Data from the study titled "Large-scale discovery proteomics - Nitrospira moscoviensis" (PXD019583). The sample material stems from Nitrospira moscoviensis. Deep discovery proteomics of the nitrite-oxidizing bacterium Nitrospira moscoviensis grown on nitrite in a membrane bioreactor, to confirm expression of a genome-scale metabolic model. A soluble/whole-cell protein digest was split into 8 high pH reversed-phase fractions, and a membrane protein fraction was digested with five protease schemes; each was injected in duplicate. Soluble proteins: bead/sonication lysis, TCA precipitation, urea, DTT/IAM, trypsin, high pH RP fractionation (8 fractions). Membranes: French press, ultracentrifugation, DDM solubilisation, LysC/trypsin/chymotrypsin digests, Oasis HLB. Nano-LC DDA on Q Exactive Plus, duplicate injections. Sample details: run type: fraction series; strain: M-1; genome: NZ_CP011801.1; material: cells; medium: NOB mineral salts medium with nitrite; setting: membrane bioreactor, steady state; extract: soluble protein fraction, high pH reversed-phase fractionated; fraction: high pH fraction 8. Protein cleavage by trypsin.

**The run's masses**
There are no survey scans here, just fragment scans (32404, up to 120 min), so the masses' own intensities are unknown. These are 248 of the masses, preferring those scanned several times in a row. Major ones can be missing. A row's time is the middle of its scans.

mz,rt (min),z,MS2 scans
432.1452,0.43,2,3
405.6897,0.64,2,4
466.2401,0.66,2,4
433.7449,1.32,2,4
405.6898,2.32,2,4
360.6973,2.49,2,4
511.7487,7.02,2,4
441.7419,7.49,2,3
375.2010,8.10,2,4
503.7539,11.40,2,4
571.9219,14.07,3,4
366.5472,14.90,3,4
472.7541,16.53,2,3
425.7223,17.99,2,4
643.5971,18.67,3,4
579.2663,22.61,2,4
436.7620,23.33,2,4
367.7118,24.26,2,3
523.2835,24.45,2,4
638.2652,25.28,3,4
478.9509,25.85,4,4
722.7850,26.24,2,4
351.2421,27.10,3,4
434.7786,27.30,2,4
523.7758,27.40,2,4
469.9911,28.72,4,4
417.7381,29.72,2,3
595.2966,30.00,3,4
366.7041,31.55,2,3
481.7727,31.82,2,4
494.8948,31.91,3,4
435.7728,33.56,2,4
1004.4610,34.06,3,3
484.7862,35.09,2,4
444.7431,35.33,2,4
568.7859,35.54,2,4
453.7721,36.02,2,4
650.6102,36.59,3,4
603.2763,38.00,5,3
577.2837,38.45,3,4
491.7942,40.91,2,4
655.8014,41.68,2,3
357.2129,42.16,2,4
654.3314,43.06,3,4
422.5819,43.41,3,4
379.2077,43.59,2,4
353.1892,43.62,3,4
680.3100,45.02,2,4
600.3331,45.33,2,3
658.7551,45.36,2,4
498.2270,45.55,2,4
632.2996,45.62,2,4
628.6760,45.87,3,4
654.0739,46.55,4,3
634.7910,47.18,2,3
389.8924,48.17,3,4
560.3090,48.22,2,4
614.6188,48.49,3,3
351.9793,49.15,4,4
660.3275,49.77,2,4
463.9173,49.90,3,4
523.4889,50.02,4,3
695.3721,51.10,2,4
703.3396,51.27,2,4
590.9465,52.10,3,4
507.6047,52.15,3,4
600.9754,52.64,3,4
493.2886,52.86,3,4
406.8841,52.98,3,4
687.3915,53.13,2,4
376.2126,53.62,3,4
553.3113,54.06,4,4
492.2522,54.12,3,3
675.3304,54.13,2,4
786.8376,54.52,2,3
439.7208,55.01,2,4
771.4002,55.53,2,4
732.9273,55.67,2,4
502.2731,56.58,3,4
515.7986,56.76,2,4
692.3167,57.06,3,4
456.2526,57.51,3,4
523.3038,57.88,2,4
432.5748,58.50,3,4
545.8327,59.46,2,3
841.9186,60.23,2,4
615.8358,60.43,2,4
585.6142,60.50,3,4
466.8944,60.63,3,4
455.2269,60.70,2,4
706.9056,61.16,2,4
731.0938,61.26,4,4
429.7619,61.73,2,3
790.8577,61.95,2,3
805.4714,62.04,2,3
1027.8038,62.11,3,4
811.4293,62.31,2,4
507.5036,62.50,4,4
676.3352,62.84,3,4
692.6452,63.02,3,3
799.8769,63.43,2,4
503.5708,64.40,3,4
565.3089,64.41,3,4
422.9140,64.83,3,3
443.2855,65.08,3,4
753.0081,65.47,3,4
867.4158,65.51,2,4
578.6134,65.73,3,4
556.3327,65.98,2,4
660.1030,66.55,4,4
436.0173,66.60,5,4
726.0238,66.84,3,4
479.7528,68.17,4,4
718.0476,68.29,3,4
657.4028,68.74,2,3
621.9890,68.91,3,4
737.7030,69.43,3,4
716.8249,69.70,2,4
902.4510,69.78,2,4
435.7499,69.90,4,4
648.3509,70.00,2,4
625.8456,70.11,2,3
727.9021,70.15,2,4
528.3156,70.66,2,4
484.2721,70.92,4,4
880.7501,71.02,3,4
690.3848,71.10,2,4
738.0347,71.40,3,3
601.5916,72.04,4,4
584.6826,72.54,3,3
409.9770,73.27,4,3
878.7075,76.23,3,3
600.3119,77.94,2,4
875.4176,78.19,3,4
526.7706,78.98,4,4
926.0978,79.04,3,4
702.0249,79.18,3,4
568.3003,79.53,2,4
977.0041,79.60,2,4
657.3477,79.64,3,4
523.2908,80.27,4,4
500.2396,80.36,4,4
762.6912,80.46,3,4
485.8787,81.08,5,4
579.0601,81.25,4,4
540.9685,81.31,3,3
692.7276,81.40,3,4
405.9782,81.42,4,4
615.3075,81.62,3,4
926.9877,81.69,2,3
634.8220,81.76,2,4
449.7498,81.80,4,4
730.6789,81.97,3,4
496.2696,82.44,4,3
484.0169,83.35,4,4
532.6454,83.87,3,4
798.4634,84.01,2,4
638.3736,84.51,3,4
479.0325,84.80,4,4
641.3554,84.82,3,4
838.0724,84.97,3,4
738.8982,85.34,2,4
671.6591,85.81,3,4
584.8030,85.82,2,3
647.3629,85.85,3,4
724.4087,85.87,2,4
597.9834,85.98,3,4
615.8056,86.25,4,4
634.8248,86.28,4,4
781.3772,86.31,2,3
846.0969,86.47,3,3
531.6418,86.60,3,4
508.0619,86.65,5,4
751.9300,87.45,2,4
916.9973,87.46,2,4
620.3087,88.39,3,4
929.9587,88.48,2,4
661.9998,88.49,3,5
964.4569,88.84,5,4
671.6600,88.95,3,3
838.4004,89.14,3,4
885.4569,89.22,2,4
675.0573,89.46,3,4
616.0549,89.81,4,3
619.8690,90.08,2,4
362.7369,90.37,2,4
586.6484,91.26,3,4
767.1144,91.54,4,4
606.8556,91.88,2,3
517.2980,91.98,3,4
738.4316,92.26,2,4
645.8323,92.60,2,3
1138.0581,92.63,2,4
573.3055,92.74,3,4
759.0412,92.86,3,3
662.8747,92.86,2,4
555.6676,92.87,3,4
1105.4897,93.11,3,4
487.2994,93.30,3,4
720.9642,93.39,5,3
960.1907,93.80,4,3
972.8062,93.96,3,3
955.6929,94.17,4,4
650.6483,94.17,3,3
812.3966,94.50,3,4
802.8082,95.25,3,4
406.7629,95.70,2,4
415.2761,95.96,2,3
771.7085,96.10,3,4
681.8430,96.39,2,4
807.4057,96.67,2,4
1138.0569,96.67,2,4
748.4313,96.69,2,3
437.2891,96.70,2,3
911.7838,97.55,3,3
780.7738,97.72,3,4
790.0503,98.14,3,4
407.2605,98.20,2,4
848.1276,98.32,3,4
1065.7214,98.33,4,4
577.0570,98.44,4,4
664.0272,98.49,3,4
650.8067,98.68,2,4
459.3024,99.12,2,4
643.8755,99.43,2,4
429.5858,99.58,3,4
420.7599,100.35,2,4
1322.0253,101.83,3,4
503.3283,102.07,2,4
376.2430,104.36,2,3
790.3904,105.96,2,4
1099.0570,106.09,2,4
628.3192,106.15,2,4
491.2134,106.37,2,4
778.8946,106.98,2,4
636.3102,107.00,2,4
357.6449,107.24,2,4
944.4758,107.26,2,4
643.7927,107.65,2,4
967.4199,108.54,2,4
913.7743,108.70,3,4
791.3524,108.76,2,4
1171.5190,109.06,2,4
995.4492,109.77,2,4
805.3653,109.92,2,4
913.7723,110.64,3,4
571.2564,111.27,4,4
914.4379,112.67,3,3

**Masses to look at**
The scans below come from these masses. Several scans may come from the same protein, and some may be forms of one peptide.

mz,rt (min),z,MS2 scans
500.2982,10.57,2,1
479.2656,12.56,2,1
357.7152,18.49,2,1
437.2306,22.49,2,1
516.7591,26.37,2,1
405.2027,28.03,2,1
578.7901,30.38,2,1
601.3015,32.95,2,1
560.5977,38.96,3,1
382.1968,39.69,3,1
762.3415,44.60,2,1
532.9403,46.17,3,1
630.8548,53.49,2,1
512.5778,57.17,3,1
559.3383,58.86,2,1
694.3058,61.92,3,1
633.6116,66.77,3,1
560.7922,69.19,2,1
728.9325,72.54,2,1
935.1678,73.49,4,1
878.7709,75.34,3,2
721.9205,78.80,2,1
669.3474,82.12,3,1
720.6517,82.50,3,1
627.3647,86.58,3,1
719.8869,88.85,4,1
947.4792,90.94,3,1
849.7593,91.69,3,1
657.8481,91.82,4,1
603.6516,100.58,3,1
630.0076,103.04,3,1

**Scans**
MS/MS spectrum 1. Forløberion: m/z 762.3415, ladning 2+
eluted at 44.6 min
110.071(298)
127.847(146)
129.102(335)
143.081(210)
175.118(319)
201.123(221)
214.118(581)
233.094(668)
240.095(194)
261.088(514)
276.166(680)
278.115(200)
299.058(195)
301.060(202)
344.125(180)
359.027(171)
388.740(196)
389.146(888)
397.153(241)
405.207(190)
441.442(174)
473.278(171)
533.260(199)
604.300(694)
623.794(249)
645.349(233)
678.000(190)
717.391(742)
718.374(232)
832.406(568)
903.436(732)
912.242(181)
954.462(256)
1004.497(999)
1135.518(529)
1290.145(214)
Leading candidate: MEQMTADIAQETR
How sure: 0.99
Peaks accounted for:
175.118	y1
233.094	a2
261.088	b2
276.166	y2
389.146	b3
405.207	y3
533.260	y4
604.300	y5
623.794	y11-NH3++
717.391	y6
832.406	y7
903.436	y8
1004.497	y9
1135.518	y10

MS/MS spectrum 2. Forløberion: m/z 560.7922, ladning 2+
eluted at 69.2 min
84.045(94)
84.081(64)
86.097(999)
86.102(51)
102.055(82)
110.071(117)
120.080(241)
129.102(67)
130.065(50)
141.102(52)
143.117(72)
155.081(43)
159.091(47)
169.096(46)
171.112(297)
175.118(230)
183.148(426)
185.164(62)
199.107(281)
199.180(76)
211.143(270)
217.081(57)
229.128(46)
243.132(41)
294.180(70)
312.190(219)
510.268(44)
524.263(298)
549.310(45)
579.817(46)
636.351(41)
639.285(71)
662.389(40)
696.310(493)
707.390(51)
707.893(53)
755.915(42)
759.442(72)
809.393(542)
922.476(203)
Leading candidate: TPLLGDFMAR
How sure: 0.99
Peaks accounted for:
86.097	imm. L/I
120.080	imm. F
171.112	a2
175.118	y1
183.148	internal-PL-CO
199.107	b2
211.143	internal-PL
229.128	y2-NH3
294.180	b3-H2O
312.190	b3
510.268	y9++
524.263	y4
639.285	y5
696.310	y6
809.393	y7
922.476	y8

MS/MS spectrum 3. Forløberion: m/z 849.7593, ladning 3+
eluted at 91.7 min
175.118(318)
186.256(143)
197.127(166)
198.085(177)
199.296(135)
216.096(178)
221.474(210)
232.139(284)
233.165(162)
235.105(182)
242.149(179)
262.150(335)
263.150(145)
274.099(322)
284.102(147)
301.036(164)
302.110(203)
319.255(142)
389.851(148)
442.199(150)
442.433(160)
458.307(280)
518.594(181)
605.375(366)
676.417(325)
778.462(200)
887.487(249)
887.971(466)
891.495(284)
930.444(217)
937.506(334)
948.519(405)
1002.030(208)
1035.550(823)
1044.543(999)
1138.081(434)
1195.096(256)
Leading candidate: SADWSQVRPEWGLSGNTAFIIGR
How sure: 0.99
Peaks accounted for:
175.118	y1
198.085	internal-SQ-H2O
216.096	internal-SQ
232.139	y2
274.099	b3
302.110	internal-DW
458.307	y4
605.375	y5
676.417	y6
891.495	y8
930.444	b8
948.519	y9
1035.550	y10
1044.543	y19++
1195.096	y21++

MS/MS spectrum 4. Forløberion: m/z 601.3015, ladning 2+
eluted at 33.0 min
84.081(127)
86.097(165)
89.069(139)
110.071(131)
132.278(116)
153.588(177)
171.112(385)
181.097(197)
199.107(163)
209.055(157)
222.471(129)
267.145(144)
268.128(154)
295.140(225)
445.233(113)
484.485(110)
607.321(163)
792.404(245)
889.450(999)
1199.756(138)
Leading candidate: GGPTPGQMTLSR
How sure: 0.90
Peaks accounted for:
86.097	imm. L/I
171.112	internal-PT-CO
181.097	internal-PT-H2O
199.107	internal-PT
295.140	b4-H2O
445.233	y8++
607.321	y5
792.404	y7
889.450	y8

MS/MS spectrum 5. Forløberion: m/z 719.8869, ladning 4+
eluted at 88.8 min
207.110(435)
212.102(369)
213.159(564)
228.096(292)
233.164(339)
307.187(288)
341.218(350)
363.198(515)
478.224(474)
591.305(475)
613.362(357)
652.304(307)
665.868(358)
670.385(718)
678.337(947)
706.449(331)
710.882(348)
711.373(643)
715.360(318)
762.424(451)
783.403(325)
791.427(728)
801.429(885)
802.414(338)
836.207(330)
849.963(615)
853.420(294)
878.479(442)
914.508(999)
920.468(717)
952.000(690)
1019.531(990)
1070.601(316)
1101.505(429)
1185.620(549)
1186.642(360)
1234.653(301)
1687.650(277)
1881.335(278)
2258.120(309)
Leading candidate: LVQAYEQVHIGDPLKDGVLMGPLIDR
How sure: 0.90
Peaks accounted for:
213.159	b2
307.187	y5++
341.218	b3
613.362	y5
670.385	y6
762.424	y14++
783.403	y7-H2O
801.429	y7
914.508	y8
1070.601	y10
1185.620	y11

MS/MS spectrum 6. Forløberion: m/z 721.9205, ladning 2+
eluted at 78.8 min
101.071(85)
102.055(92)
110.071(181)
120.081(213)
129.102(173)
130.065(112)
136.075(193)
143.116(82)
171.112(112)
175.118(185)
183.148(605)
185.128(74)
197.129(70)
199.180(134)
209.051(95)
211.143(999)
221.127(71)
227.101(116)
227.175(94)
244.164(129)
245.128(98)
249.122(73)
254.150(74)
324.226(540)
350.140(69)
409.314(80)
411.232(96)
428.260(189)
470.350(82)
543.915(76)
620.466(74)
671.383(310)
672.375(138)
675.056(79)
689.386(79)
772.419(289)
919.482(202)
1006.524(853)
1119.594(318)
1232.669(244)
Leading candidate: LPLISFTGSVPVGR
How sure: 0.99
Peaks accounted for:
120.081	imm. F
175.118	y1
183.148	a2
197.129	internal-VP
199.180	internal-LI-CO
211.143	b2
221.127	internal-FT-CO
227.175	internal-LI
249.122	internal-FT
254.150	internal-PVG
324.226	b3
411.232	y4-NH3
428.260	y4
671.383	y7
772.419	y8
919.482	y9
1006.524	y10

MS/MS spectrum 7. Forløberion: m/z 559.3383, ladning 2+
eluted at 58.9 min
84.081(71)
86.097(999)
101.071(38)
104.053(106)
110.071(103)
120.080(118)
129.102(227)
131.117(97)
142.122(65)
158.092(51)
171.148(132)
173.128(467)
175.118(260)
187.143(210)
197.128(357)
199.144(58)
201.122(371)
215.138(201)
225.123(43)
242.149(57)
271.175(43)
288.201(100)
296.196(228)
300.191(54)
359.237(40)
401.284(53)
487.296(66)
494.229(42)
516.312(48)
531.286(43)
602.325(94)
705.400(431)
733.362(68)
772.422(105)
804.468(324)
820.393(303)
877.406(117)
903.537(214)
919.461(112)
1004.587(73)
Leading candidate: ITVVFAQAIR
How sure: 0.99
Peaks accounted for:
86.097	imm. L/I
101.071	imm. Q
120.080	imm. F
158.092	y1-NH3
171.148	internal-VV-CO
175.118	y1
187.143	a2
197.128	b2-H2O
199.144	internal-VV
215.138	b2
271.175	y2-NH3
288.201	y2
296.196	b3-H2O
359.237	y3
487.296	y4
705.400	y6
804.468	y7
903.537	y8
1004.587	y9
Probably mixed in: SLVSMANELR [z=2] - b2 201.122, b3 300.191, y4 531.286, y5 602.325, y6 733.362, y7 820.393, y8 919.461

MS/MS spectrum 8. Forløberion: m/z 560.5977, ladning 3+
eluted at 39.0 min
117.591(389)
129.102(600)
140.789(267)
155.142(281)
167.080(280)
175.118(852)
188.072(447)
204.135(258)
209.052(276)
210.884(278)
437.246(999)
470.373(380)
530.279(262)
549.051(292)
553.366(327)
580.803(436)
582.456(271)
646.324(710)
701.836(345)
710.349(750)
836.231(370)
Leading candidate: MEQMTADIAQETRR
How sure: 0.90
Peaks accounted for:
175.118	y1
437.246	y7++
530.279	y9++
580.803	y10++
646.324	y11++
701.836	y12-NH3++
710.349	y12++

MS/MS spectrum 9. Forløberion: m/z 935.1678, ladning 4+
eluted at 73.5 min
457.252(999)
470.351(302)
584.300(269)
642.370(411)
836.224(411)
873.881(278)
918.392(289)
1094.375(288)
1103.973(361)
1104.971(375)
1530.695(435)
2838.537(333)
Leading candidate: LVLFC[Carbamidomethyl]AHGSTSENNPFESALDC[Carbamidomethyl]GAC[Carbamidomethyl]GGNEGKPNAR isolated at M+1
How sure: 0.60
Peaks accounted for:
457.252	y4
642.370	y6
873.881	y17++
1103.973	y21++
1530.695	b14

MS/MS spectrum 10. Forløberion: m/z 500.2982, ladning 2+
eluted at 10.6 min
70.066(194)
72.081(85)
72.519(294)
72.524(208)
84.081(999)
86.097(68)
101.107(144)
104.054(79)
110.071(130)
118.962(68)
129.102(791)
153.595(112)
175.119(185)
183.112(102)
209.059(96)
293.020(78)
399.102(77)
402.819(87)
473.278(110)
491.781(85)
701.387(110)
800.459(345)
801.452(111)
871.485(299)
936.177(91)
Leading candidate: KAVVEQGLR
How sure: 0.99
Peaks accounted for:
72.081	imm. V
84.081	imm. K-NH3
86.097	imm. L/I
101.107	a1
175.119	y1
183.112	b2-NH3
473.278	y4
491.781	parent-NH3++
701.387	y6
800.459	y7
871.485	y8

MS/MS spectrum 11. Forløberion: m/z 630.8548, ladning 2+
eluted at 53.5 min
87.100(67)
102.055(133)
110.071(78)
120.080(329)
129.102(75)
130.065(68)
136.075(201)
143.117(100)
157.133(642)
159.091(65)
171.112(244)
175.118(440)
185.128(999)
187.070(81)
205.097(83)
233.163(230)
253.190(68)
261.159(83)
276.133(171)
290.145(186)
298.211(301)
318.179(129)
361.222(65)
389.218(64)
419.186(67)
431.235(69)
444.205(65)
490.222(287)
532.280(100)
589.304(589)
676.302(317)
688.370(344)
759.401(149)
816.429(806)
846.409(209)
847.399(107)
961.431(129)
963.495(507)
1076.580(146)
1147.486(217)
Leading candidate: AILFGAVGTAGQR
How sure: 0.99
Peaks accounted for:
120.080	imm. F
157.133	a2
175.118	y1
185.128	b2
205.097	internal-FG
233.163	internal-LF-CO
261.159	internal-LF
276.133	internal-FGA
298.211	b3
318.179	internal-LFG
389.218	internal-LFGA
431.235	y4
532.280	y5
589.304	y6
688.370	y7
759.401	y8
816.429	y9
963.495	y10
1076.580	y11
Probably mixed in: IGEDGLWAEDR [z=2] - b2 171.112, y2 290.145, y3 419.186, y4 490.222, y5 676.302, y7 846.409, y8 961.431

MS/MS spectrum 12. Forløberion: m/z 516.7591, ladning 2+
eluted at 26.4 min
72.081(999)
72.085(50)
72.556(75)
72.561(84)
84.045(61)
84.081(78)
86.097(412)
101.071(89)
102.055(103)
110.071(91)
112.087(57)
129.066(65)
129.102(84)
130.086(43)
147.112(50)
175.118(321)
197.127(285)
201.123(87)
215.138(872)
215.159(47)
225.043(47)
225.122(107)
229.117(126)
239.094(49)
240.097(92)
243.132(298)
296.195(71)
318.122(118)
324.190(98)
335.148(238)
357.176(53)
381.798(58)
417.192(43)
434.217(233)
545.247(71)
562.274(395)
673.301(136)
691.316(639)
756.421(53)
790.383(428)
Leading candidate: ELVEQVC[Carbamidomethyl]R
How sure: 0.99
Peaks accounted for:
72.081	imm. V
84.045	imm. E-H2O
86.097	imm. L/I
101.071	imm. Q
102.055	a1
112.087	imm. R-NH3
175.118	y1
201.123	internal-VE-CO
215.138	a2
225.122	b2-H2O
229.117	internal-VE
243.132	b2
318.122	y2-NH3
324.190	b3-H2O
335.148	y2
357.176	internal-VEQ
417.192	y3-NH3
434.217	y3
545.247	y4-NH3
562.274	y4
673.301	y5-H2O
691.316	y5
790.383	y6

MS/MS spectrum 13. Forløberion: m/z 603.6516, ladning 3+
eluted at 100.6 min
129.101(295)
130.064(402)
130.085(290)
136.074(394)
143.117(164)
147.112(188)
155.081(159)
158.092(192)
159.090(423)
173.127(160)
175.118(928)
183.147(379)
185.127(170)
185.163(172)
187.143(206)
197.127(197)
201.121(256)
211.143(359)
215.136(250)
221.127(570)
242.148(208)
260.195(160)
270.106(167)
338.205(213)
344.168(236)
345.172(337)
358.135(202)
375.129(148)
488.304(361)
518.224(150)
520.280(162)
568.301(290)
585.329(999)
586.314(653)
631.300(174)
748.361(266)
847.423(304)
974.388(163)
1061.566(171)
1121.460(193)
Leading candidate: TFGTEIVTLVNNEMIK
How sure: 0.90
Peaks accounted for:
129.101	y1-H2O
130.085	y1-NH3
147.112	y1
221.127	a2
260.195	y2
358.135	internal-NNE
375.129	internal-NEM
518.224	b5-H2O
520.280	y4
631.300	b6-H2O
748.361	y6
847.423	y7
1061.566	y9

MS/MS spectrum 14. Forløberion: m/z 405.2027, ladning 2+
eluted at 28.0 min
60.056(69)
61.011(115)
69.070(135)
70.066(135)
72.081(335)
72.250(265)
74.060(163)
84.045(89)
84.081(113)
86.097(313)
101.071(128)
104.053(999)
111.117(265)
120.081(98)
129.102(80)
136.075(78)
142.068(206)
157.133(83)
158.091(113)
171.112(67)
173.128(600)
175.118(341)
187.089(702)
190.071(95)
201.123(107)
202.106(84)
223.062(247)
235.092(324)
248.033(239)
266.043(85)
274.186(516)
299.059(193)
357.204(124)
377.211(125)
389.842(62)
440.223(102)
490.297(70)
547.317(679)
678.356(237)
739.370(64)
Leading candidate: MMGLTTR
How sure: 0.99
Peaks accounted for:
74.060	imm. T
86.097	imm. L/I
104.053	imm. M
158.091	y1-NH3
175.118	y1
235.092	a2
377.211	y3
490.297	y4
547.317	y5
678.356	y6

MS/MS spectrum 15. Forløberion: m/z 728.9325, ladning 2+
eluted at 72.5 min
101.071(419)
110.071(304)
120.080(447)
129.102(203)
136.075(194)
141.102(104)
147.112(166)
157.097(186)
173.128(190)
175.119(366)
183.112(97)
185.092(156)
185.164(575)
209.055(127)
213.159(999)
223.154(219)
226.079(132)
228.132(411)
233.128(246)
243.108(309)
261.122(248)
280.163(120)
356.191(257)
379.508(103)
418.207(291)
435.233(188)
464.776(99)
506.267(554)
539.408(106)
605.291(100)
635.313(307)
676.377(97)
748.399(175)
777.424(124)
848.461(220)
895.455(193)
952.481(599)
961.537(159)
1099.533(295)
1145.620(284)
Leading candidate: LVVPSIATSLTVEK
How sure: 0.99
Peaks accounted for:
129.102	y1-H2O
147.112	y1
185.164	a2
213.159	b2
676.377	y6
777.424	y7
848.461	y8
961.537	y9
1145.620	y11
Probably mixed in: INQFGFIEAPYR [z=2] - b2 228.132, b3 356.191, y4 506.267, y7 895.455, y8 952.481

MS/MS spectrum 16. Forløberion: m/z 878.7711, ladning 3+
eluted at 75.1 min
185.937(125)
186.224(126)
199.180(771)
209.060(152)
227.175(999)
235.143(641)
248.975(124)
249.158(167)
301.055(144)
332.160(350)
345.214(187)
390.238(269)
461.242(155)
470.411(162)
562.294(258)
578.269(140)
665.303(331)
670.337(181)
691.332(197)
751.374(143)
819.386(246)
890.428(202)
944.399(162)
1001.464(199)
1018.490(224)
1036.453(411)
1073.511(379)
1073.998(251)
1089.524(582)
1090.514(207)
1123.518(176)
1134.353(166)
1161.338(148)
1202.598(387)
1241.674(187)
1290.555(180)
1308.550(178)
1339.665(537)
Leading candidate: ILYVGSSNFAGWHLAQAQETAQSR
How sure: 0.99
Peaks accounted for:
199.180	a2
227.175	b2
390.238	b3
461.242	y4
562.294	y5
670.337	y12++
691.332	y6
819.386	y7
890.428	y8
1001.464	y18++
1018.490	y9
1073.511	y20++
1089.524	y10
1202.598	y11
1339.665	y12

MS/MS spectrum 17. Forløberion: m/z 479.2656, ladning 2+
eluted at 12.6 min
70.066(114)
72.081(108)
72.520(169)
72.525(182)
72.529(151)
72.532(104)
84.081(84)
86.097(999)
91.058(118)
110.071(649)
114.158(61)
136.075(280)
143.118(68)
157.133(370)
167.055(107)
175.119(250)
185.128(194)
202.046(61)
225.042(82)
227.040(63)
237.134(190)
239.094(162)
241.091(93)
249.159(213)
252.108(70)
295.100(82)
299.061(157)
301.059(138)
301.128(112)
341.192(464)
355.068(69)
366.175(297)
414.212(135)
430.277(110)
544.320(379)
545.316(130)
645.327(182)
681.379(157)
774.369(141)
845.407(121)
Leading candidate: IYHNVVGR
How sure: 0.99
Peaks accounted for:
72.081	imm. V
86.097	imm. L/I
110.071	imm. H
136.075	imm. Y
175.119	y1
249.159	a2
252.108	internal-HN
301.128	internal-YH
341.192	y6++
414.212	b3
430.277	y4
544.320	y5
681.379	y6

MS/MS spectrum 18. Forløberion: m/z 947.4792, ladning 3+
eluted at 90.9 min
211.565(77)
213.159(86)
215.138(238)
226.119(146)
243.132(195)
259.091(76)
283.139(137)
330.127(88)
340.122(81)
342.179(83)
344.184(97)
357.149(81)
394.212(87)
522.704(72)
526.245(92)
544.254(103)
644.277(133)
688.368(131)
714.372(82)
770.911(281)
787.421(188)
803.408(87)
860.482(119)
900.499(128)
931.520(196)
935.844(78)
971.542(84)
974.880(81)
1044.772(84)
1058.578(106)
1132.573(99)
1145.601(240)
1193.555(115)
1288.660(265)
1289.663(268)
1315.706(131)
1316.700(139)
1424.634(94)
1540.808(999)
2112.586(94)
Leading candidate: TLEEAIGMQNNVPQGLSSALFTNHLR
How sure: 0.90
Peaks accounted for:
215.138	b2
226.119	internal-PQ
243.132	internal-LE
259.091	internal-EE
283.139	internal-PQG
330.127	internal-EEA
344.184	b3
357.149	internal-QNN
394.212	y6++
526.245	b5-H2O
544.254	b5
714.372	b7
770.911	y14++
787.421	y6
900.499	y7
971.542	y8
1058.578	y9
1145.601	y10
1315.706	y12
1316.700	y12 isotope
1540.808	y14

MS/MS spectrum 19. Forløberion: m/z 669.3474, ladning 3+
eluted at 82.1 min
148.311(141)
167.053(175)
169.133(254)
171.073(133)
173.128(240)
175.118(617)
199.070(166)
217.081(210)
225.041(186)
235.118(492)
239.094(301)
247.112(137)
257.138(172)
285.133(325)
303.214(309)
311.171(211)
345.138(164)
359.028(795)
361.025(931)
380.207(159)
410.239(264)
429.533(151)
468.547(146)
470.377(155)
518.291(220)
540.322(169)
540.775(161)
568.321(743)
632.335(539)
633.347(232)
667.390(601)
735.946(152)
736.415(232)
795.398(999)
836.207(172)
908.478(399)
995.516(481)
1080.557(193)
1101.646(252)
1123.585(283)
Leading candidate: HFLGLVSEQSLYNLTER
How sure: 0.99
Peaks accounted for:
175.118	y1
199.070	internal-SE-H2O
217.081	internal-SE
257.138	a2
285.133	b2
345.138	internal-SEQ
380.207	b3-H2O
518.291	y4
540.775	b10-H2O++
568.321	b5
632.335	y5
667.390	b6
736.415	b7-H2O
795.398	y6
908.478	y7
995.516	y8
1080.557	b10-H2O
1123.585	y9

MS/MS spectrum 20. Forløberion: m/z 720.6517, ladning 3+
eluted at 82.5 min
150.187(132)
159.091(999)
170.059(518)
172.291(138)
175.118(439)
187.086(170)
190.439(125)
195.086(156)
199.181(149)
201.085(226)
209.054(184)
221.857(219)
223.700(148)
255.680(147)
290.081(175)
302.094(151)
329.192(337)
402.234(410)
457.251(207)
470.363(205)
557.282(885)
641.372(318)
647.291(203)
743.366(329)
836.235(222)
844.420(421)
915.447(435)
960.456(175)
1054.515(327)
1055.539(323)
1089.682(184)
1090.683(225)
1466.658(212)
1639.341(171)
Leading candidate: WC[Carbamidomethyl]EAFLDEGHATWPMPGR
How sure: 0.90
Peaks accounted for:
159.091	imm. W
175.118	y1
201.085	internal-EA
290.081	internal-C[Carbamidomethyl]E
302.094	internal-DEG
329.192	y3
557.282	y5
743.366	y6
844.420	y7
915.447	y8
1466.658	y13
Probably mixed in: HGFSAFLAEFPNSDLAPNAR [z=3] - b2 195.086, y4 457.251, y6 641.372, b6 647.291, b9 960.456

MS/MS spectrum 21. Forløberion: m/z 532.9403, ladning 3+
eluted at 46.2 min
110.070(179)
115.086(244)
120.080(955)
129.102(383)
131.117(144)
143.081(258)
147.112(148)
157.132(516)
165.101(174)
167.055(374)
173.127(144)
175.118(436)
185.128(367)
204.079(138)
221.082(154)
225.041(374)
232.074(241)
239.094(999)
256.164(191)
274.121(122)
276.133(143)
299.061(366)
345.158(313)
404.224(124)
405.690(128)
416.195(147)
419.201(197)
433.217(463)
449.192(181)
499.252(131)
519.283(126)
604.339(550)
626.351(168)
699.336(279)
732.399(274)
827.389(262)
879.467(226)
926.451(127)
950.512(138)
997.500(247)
Leading candidate: AALC[Carbamidomethyl]AIAVQHIC[Carbamidomethyl]NR
How sure: 0.99
Peaks accounted for:
110.070	imm. H
115.086	a2
143.081	b2
175.118	y1
256.164	b3
345.158	internal-ALC[Carbamidomethyl]
405.690	y6-NH3++
416.195	b4
449.192	y3
499.252	y8++
699.336	y5
827.389	y6
926.451	y7
997.500	y8
Probably mixed in: LAFQSLTQR [z=2] - b2 185.128, y3 404.224, y5 604.339, y6 732.399, y7 879.467

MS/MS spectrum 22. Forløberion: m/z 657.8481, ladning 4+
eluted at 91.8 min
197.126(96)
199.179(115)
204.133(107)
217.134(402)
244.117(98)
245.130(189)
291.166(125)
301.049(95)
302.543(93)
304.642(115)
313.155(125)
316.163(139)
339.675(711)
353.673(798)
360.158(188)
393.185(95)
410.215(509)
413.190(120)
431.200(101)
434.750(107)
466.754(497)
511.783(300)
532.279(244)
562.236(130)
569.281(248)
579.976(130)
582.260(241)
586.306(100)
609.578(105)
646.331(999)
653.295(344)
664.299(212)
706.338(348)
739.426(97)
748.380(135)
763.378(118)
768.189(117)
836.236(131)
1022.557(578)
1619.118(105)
Leading candidate: REPWHLLMLDMALPGTHGVDVLK
How sure: 0.90
Peaks accounted for:
217.134	internal-LM-CO
245.130	internal-LM
353.673	b5++
360.158	internal-MLD
393.185	internal-PGTH
410.215	b6++
434.750	y8++
466.754	b7++
511.783	y10++
532.279	b8++
569.281	b4
646.331	b10++
706.338	b5
1022.557	y10

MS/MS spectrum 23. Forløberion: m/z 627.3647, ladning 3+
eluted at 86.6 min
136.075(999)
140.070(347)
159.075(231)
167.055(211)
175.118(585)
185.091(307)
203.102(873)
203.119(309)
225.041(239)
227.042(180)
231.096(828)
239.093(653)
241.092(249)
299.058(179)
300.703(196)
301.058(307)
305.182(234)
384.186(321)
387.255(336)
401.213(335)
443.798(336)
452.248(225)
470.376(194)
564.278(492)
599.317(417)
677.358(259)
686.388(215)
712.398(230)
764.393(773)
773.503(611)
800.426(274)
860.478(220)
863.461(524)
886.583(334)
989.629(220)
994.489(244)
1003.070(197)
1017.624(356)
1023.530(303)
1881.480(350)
Leading candidate: LRPPLPVLMVSLYPER
How sure: 0.99
Peaks accounted for:
136.075	imm. Y
175.118	y1
384.186	y3-NH3
387.255	b7++
401.213	y3
443.798	b8++
564.278	y4
677.358	y5
764.393	y6
773.503	b7
863.461	y7
886.583	b8
989.629	a9
994.489	y8
1017.624	b9

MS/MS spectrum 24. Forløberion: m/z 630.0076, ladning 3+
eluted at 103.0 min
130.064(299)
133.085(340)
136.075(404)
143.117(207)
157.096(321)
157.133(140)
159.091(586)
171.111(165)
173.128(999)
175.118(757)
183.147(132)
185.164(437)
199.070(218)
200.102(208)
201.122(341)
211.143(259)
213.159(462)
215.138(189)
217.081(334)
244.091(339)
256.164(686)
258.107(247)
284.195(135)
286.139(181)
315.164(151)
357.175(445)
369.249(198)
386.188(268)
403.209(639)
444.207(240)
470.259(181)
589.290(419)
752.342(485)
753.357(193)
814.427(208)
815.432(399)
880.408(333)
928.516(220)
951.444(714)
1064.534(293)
Leading candidate: GVVLVAGEVIAQYWPMR
How sure: 0.99
Peaks accounted for:
136.075	imm. Y
143.117	internal-VA-CO
157.096	b2
159.091	imm. W
171.111	internal-VA
175.118	y1
185.164	internal-VL-CO
200.102	internal-AQ
213.159	internal-VL
256.164	b3
258.107	internal-AGE
284.195	internal-LVA
286.139	internal-GEV
357.175	internal-VAGE
369.249	b4
386.188	y3-NH3
403.209	y3
589.290	y4
752.342	y5
880.408	y6
951.444	y7
1064.534	y8

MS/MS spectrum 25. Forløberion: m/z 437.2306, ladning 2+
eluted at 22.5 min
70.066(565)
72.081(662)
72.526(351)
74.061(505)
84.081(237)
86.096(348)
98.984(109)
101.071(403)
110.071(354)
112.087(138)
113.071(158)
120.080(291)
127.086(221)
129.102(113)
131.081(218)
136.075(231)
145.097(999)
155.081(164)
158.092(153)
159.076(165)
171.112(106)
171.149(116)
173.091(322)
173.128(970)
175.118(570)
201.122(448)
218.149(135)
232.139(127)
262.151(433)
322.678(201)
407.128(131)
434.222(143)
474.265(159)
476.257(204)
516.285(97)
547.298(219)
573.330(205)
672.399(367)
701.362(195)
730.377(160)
Leading candidate: TAGPAGPFR
How sure: 0.99
Peaks accounted for:
70.066	imm. P
74.061	a1
112.087	imm. R-NH3
120.080	imm. F
145.097	a2
155.081	b2-H2O
158.092	y1-NH3
173.091	b2
175.118	y1
322.678	y6++
476.257	y4
547.298	y5

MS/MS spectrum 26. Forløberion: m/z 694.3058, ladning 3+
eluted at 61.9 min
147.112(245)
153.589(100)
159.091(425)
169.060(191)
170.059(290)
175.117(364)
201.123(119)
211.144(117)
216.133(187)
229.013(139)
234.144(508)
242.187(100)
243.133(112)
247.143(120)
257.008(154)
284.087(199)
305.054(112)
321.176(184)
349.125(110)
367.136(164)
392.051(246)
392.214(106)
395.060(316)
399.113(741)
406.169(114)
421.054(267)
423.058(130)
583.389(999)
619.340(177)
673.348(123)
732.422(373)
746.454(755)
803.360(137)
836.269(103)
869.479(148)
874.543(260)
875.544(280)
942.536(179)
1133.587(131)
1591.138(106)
Leading candidate: unknown

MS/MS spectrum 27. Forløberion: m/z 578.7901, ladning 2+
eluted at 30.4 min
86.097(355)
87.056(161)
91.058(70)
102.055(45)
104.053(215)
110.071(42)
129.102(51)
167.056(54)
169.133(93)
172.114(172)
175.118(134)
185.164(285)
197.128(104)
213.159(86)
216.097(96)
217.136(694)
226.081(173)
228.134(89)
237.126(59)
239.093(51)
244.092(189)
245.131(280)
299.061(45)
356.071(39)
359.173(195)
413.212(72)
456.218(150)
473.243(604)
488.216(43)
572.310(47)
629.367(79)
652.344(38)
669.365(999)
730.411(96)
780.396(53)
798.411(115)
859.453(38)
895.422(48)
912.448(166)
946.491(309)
Leading candidate: MLNEPVPGGSR
How sure: 0.99
Peaks accounted for:
86.097	imm. L/I
87.056	imm. N
102.055	imm. E
104.053	imm. M
169.133	internal-PV-CO
175.118	y1
197.128	internal-PV
216.097	internal-NE-CO
217.136	a2
226.081	internal-NE-H2O
228.134	internal-LN
237.126	y5++
244.092	internal-NE
245.131	b2
359.173	b3
456.218	y5-NH3
473.243	y5
488.216	b4
572.310	y6
652.344	y7-NH3
669.365	y7
780.396	y8-H2O
798.411	y8
895.422	b9
912.448	y9

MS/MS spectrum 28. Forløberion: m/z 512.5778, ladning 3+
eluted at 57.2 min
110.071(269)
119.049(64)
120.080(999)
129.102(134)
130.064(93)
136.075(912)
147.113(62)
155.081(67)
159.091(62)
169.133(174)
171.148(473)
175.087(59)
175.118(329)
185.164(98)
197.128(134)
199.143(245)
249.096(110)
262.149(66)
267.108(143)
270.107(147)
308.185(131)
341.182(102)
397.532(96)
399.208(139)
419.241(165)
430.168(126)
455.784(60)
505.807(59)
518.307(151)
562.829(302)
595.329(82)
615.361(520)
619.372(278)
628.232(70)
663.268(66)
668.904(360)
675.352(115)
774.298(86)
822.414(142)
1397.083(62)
Leading candidate: EHYTDQFPVIMR
How sure: 0.99
Peaks accounted for:
110.071	imm. H
120.080	imm. F
136.075	imm. Y
169.133	internal-PV-CO
175.118	y1
197.128	internal-PV
249.096	b2-H2O
267.108	b2
308.185	y5++
419.241	y3
430.168	b3
518.307	y4
615.361	y5
628.232	b5-H2O
774.298	b6

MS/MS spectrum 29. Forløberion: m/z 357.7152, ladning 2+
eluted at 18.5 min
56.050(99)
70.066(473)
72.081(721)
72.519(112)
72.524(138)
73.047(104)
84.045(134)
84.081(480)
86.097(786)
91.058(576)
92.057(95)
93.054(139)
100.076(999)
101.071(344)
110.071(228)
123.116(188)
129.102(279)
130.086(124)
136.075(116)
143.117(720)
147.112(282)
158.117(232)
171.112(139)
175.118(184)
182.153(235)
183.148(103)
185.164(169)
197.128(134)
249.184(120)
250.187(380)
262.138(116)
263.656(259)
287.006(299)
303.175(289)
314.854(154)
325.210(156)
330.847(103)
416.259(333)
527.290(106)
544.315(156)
Leading candidate: GLQLAGR
How sure: 0.98
Peaks accounted for:
84.045	imm. Q-NH3
86.097	imm. L/I
101.071	imm. Q
143.117	a2
171.112	b2
175.118	y1
303.175	y3
416.259	y4
527.290	y5-NH3
544.315	y5

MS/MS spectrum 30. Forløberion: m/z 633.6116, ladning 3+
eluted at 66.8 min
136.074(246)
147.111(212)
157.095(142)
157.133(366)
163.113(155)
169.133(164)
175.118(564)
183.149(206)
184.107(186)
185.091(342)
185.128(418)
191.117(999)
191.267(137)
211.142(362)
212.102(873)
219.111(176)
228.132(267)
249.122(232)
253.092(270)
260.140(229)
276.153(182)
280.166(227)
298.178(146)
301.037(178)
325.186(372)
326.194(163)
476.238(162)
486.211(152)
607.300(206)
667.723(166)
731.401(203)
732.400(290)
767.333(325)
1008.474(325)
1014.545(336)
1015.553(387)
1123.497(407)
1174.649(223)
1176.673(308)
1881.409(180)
Leading candidate: AFEAGYHDQLC[Carbamidomethyl]GMLMR
How sure: 0.85
Peaks accounted for:
136.074	imm. Y
175.118	y1
191.117	a2
219.111	b2
607.300	y5
767.333	y6
1008.474	y8
1123.497	y9

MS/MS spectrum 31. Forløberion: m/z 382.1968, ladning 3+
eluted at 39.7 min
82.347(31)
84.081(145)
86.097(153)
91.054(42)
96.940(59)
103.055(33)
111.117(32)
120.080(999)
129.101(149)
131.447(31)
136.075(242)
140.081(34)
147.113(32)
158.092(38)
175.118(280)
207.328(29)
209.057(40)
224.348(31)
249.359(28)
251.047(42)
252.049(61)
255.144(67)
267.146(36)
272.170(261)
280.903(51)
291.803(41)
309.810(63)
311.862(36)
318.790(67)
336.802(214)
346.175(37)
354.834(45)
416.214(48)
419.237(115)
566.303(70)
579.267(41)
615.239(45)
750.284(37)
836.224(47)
Leading candidate: AKTDYFFPR
How sure: 0.99
Peaks accounted for:
84.081	imm. K-NH3
120.080	imm. F
136.075	imm. Y
158.092	y1-NH3
175.118	y1
255.144	y2-NH3
272.170	y2
416.214	b4
419.237	y3
566.303	y4
579.267	b5

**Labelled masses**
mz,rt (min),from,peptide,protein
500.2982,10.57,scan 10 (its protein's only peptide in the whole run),KAVVEQGLR,Antitoxin VapB11 (A0A0K2GHL0) (rests on one peptide)
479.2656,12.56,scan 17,IYHNVVGR,dabA
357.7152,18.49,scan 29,GLQLAGR,dabA
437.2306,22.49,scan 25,TAGPAGPFR,"Putative Quinol-cytochrome c reductase, cytochrome b subunit (A0A0K2G872)"
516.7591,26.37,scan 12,ELVEQVC[Carbamidomethyl]R,dabA
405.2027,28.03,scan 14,MMGLTTR,dabA
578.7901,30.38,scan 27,MLNEPVPGGSR,"Putative Quinol-cytochrome c reductase, cytochrome b subunit (A0A0K2G872)"
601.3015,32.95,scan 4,GGPTPGQMTLSR,"Putative Quinol-cytochrome c reductase, cytochrome b subunit (A0A0K2G872)"
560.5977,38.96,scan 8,MEQMTADIAQETRR,dabA
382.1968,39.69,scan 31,AKTDYFFPR,"Putative Quinol-cytochrome c reductase, cytochrome b subunit (A0A0K2G872)"
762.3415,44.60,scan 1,MEQMTADIAQETR,dabA
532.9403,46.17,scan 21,AALC[Carbamidomethyl]AIAVQHIC[Carbamidomethyl]NR,aldehyde dehydrogenase (NAD(+)) (A0A0K2GIL8)
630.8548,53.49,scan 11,AILFGAVGTAGQR,aldehyde dehydrogenase (NAD(+)) (A0A0K2GIL8)
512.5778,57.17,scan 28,EHYTDQFPVIMR,dabA
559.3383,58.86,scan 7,ITVVFAQAIR,dabA
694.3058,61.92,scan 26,unknown,-
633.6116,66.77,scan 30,AFEAGYHDQLC[Carbamidomethyl]GMLMR,dabA
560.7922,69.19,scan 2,TPLLGDFMAR,"Putative Quinol-cytochrome c reductase, cytochrome b subunit (A0A0K2G872)"
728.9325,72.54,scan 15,LVVPSIATSLTVEK,dabA
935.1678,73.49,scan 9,LVLFC[Carbamidomethyl]AHGSTSENNPFESALDC[Carbamidomethyl]GAC[Carbamidomethyl]GGNEGKPNAR isolated at M+1 (uncertain),"dabA, if the peptide is right"
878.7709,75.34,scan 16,ILYVGSSNFAGWHLAQAQETAQSR,Putative Aldo-keto reductase (A0A0K2GDJ8)
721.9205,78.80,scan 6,LPLISFTGSVPVGR,aldehyde dehydrogenase (NAD(+)) (A0A0K2GIL8)
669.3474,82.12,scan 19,HFLGLVSEQSLYNLTER,Putative Aldo-keto reductase (A0A0K2GDJ8)
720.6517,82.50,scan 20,WC[Carbamidomethyl]EAFLDEGHATWPMPGR,dabA
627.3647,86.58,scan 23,LRPPLPVLMVSLYPER,"Transcriptional regulator, LuxR family (A0A0K2G7L7)"
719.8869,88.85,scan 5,LVQAYEQVHIGDPLKDGVLMGPLIDR,aldehyde dehydrogenase (NAD(+)) (A0A0K2GIL8)
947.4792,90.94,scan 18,TLEEAIGMQNNVPQGLSSALFTNHLR,aldehyde dehydrogenase (NAD(+)) (A0A0K2GIL8)
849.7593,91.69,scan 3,SADWSQVRPEWGLSGNTAFIIGR,dabA
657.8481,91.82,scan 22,REPWHLLMLDMALPGTHGVDVLK,"Transcriptional regulator, LuxR family (A0A0K2G7L7)"
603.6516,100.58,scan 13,TFGTEIVTLVNNEMIK,dabA
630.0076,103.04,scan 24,GVVLVAGEVIAQYWPMR,dabA

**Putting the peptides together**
- Scans 1, 3, 7, 8, 12, 13, 14, 15, 17, 20, 24, 28, 29 and 30: 14 peptides of Probable inorganic carbon transporter subunit DabA (dabA, A0A0K2GK39). These scans cover residues 1-14, 19-35, 186-219, 322-329, 453-468, 531-542, 621-634, 749-755, 891-913, 919-925, 976-983 and 1070-1079 of its 1079 residues. Scan 9 may belong here too.
- Scans 2, 4, 25, 27 and 31: 5 peptides of Putative Quinol-cytochrome c reductase, cytochrome b subunit (NITMOv2_0735, A0A0K2G872). These scans cover residues 37-47, 174-183, 187-198, 224-232 and 240-248 of its 373 residues.
- Scans 5, 6, 11, 18 and 21: 5 peptides of aldehyde dehydrogenase (NAD(+)) (NITMOv2_4411, A0A0K2GIL8). These scans cover residues 192-205, 236-249, 286-298, 319-344 and 408-433 of its 508 residues.
- Scans 16 and 19: 2 peptides of Putative Aldo-keto reductase (NITMOv2_2276, A0A0K2GDJ8). These scans cover residues 139-179 of its 312 residues.
- Scans 22 and 23: 2 peptides of Transcriptional regulator, LuxR family (NITMOv2_0507, A0A0K2G7L7). These scans cover residues 48-70 and 75-90 of its 213 residues.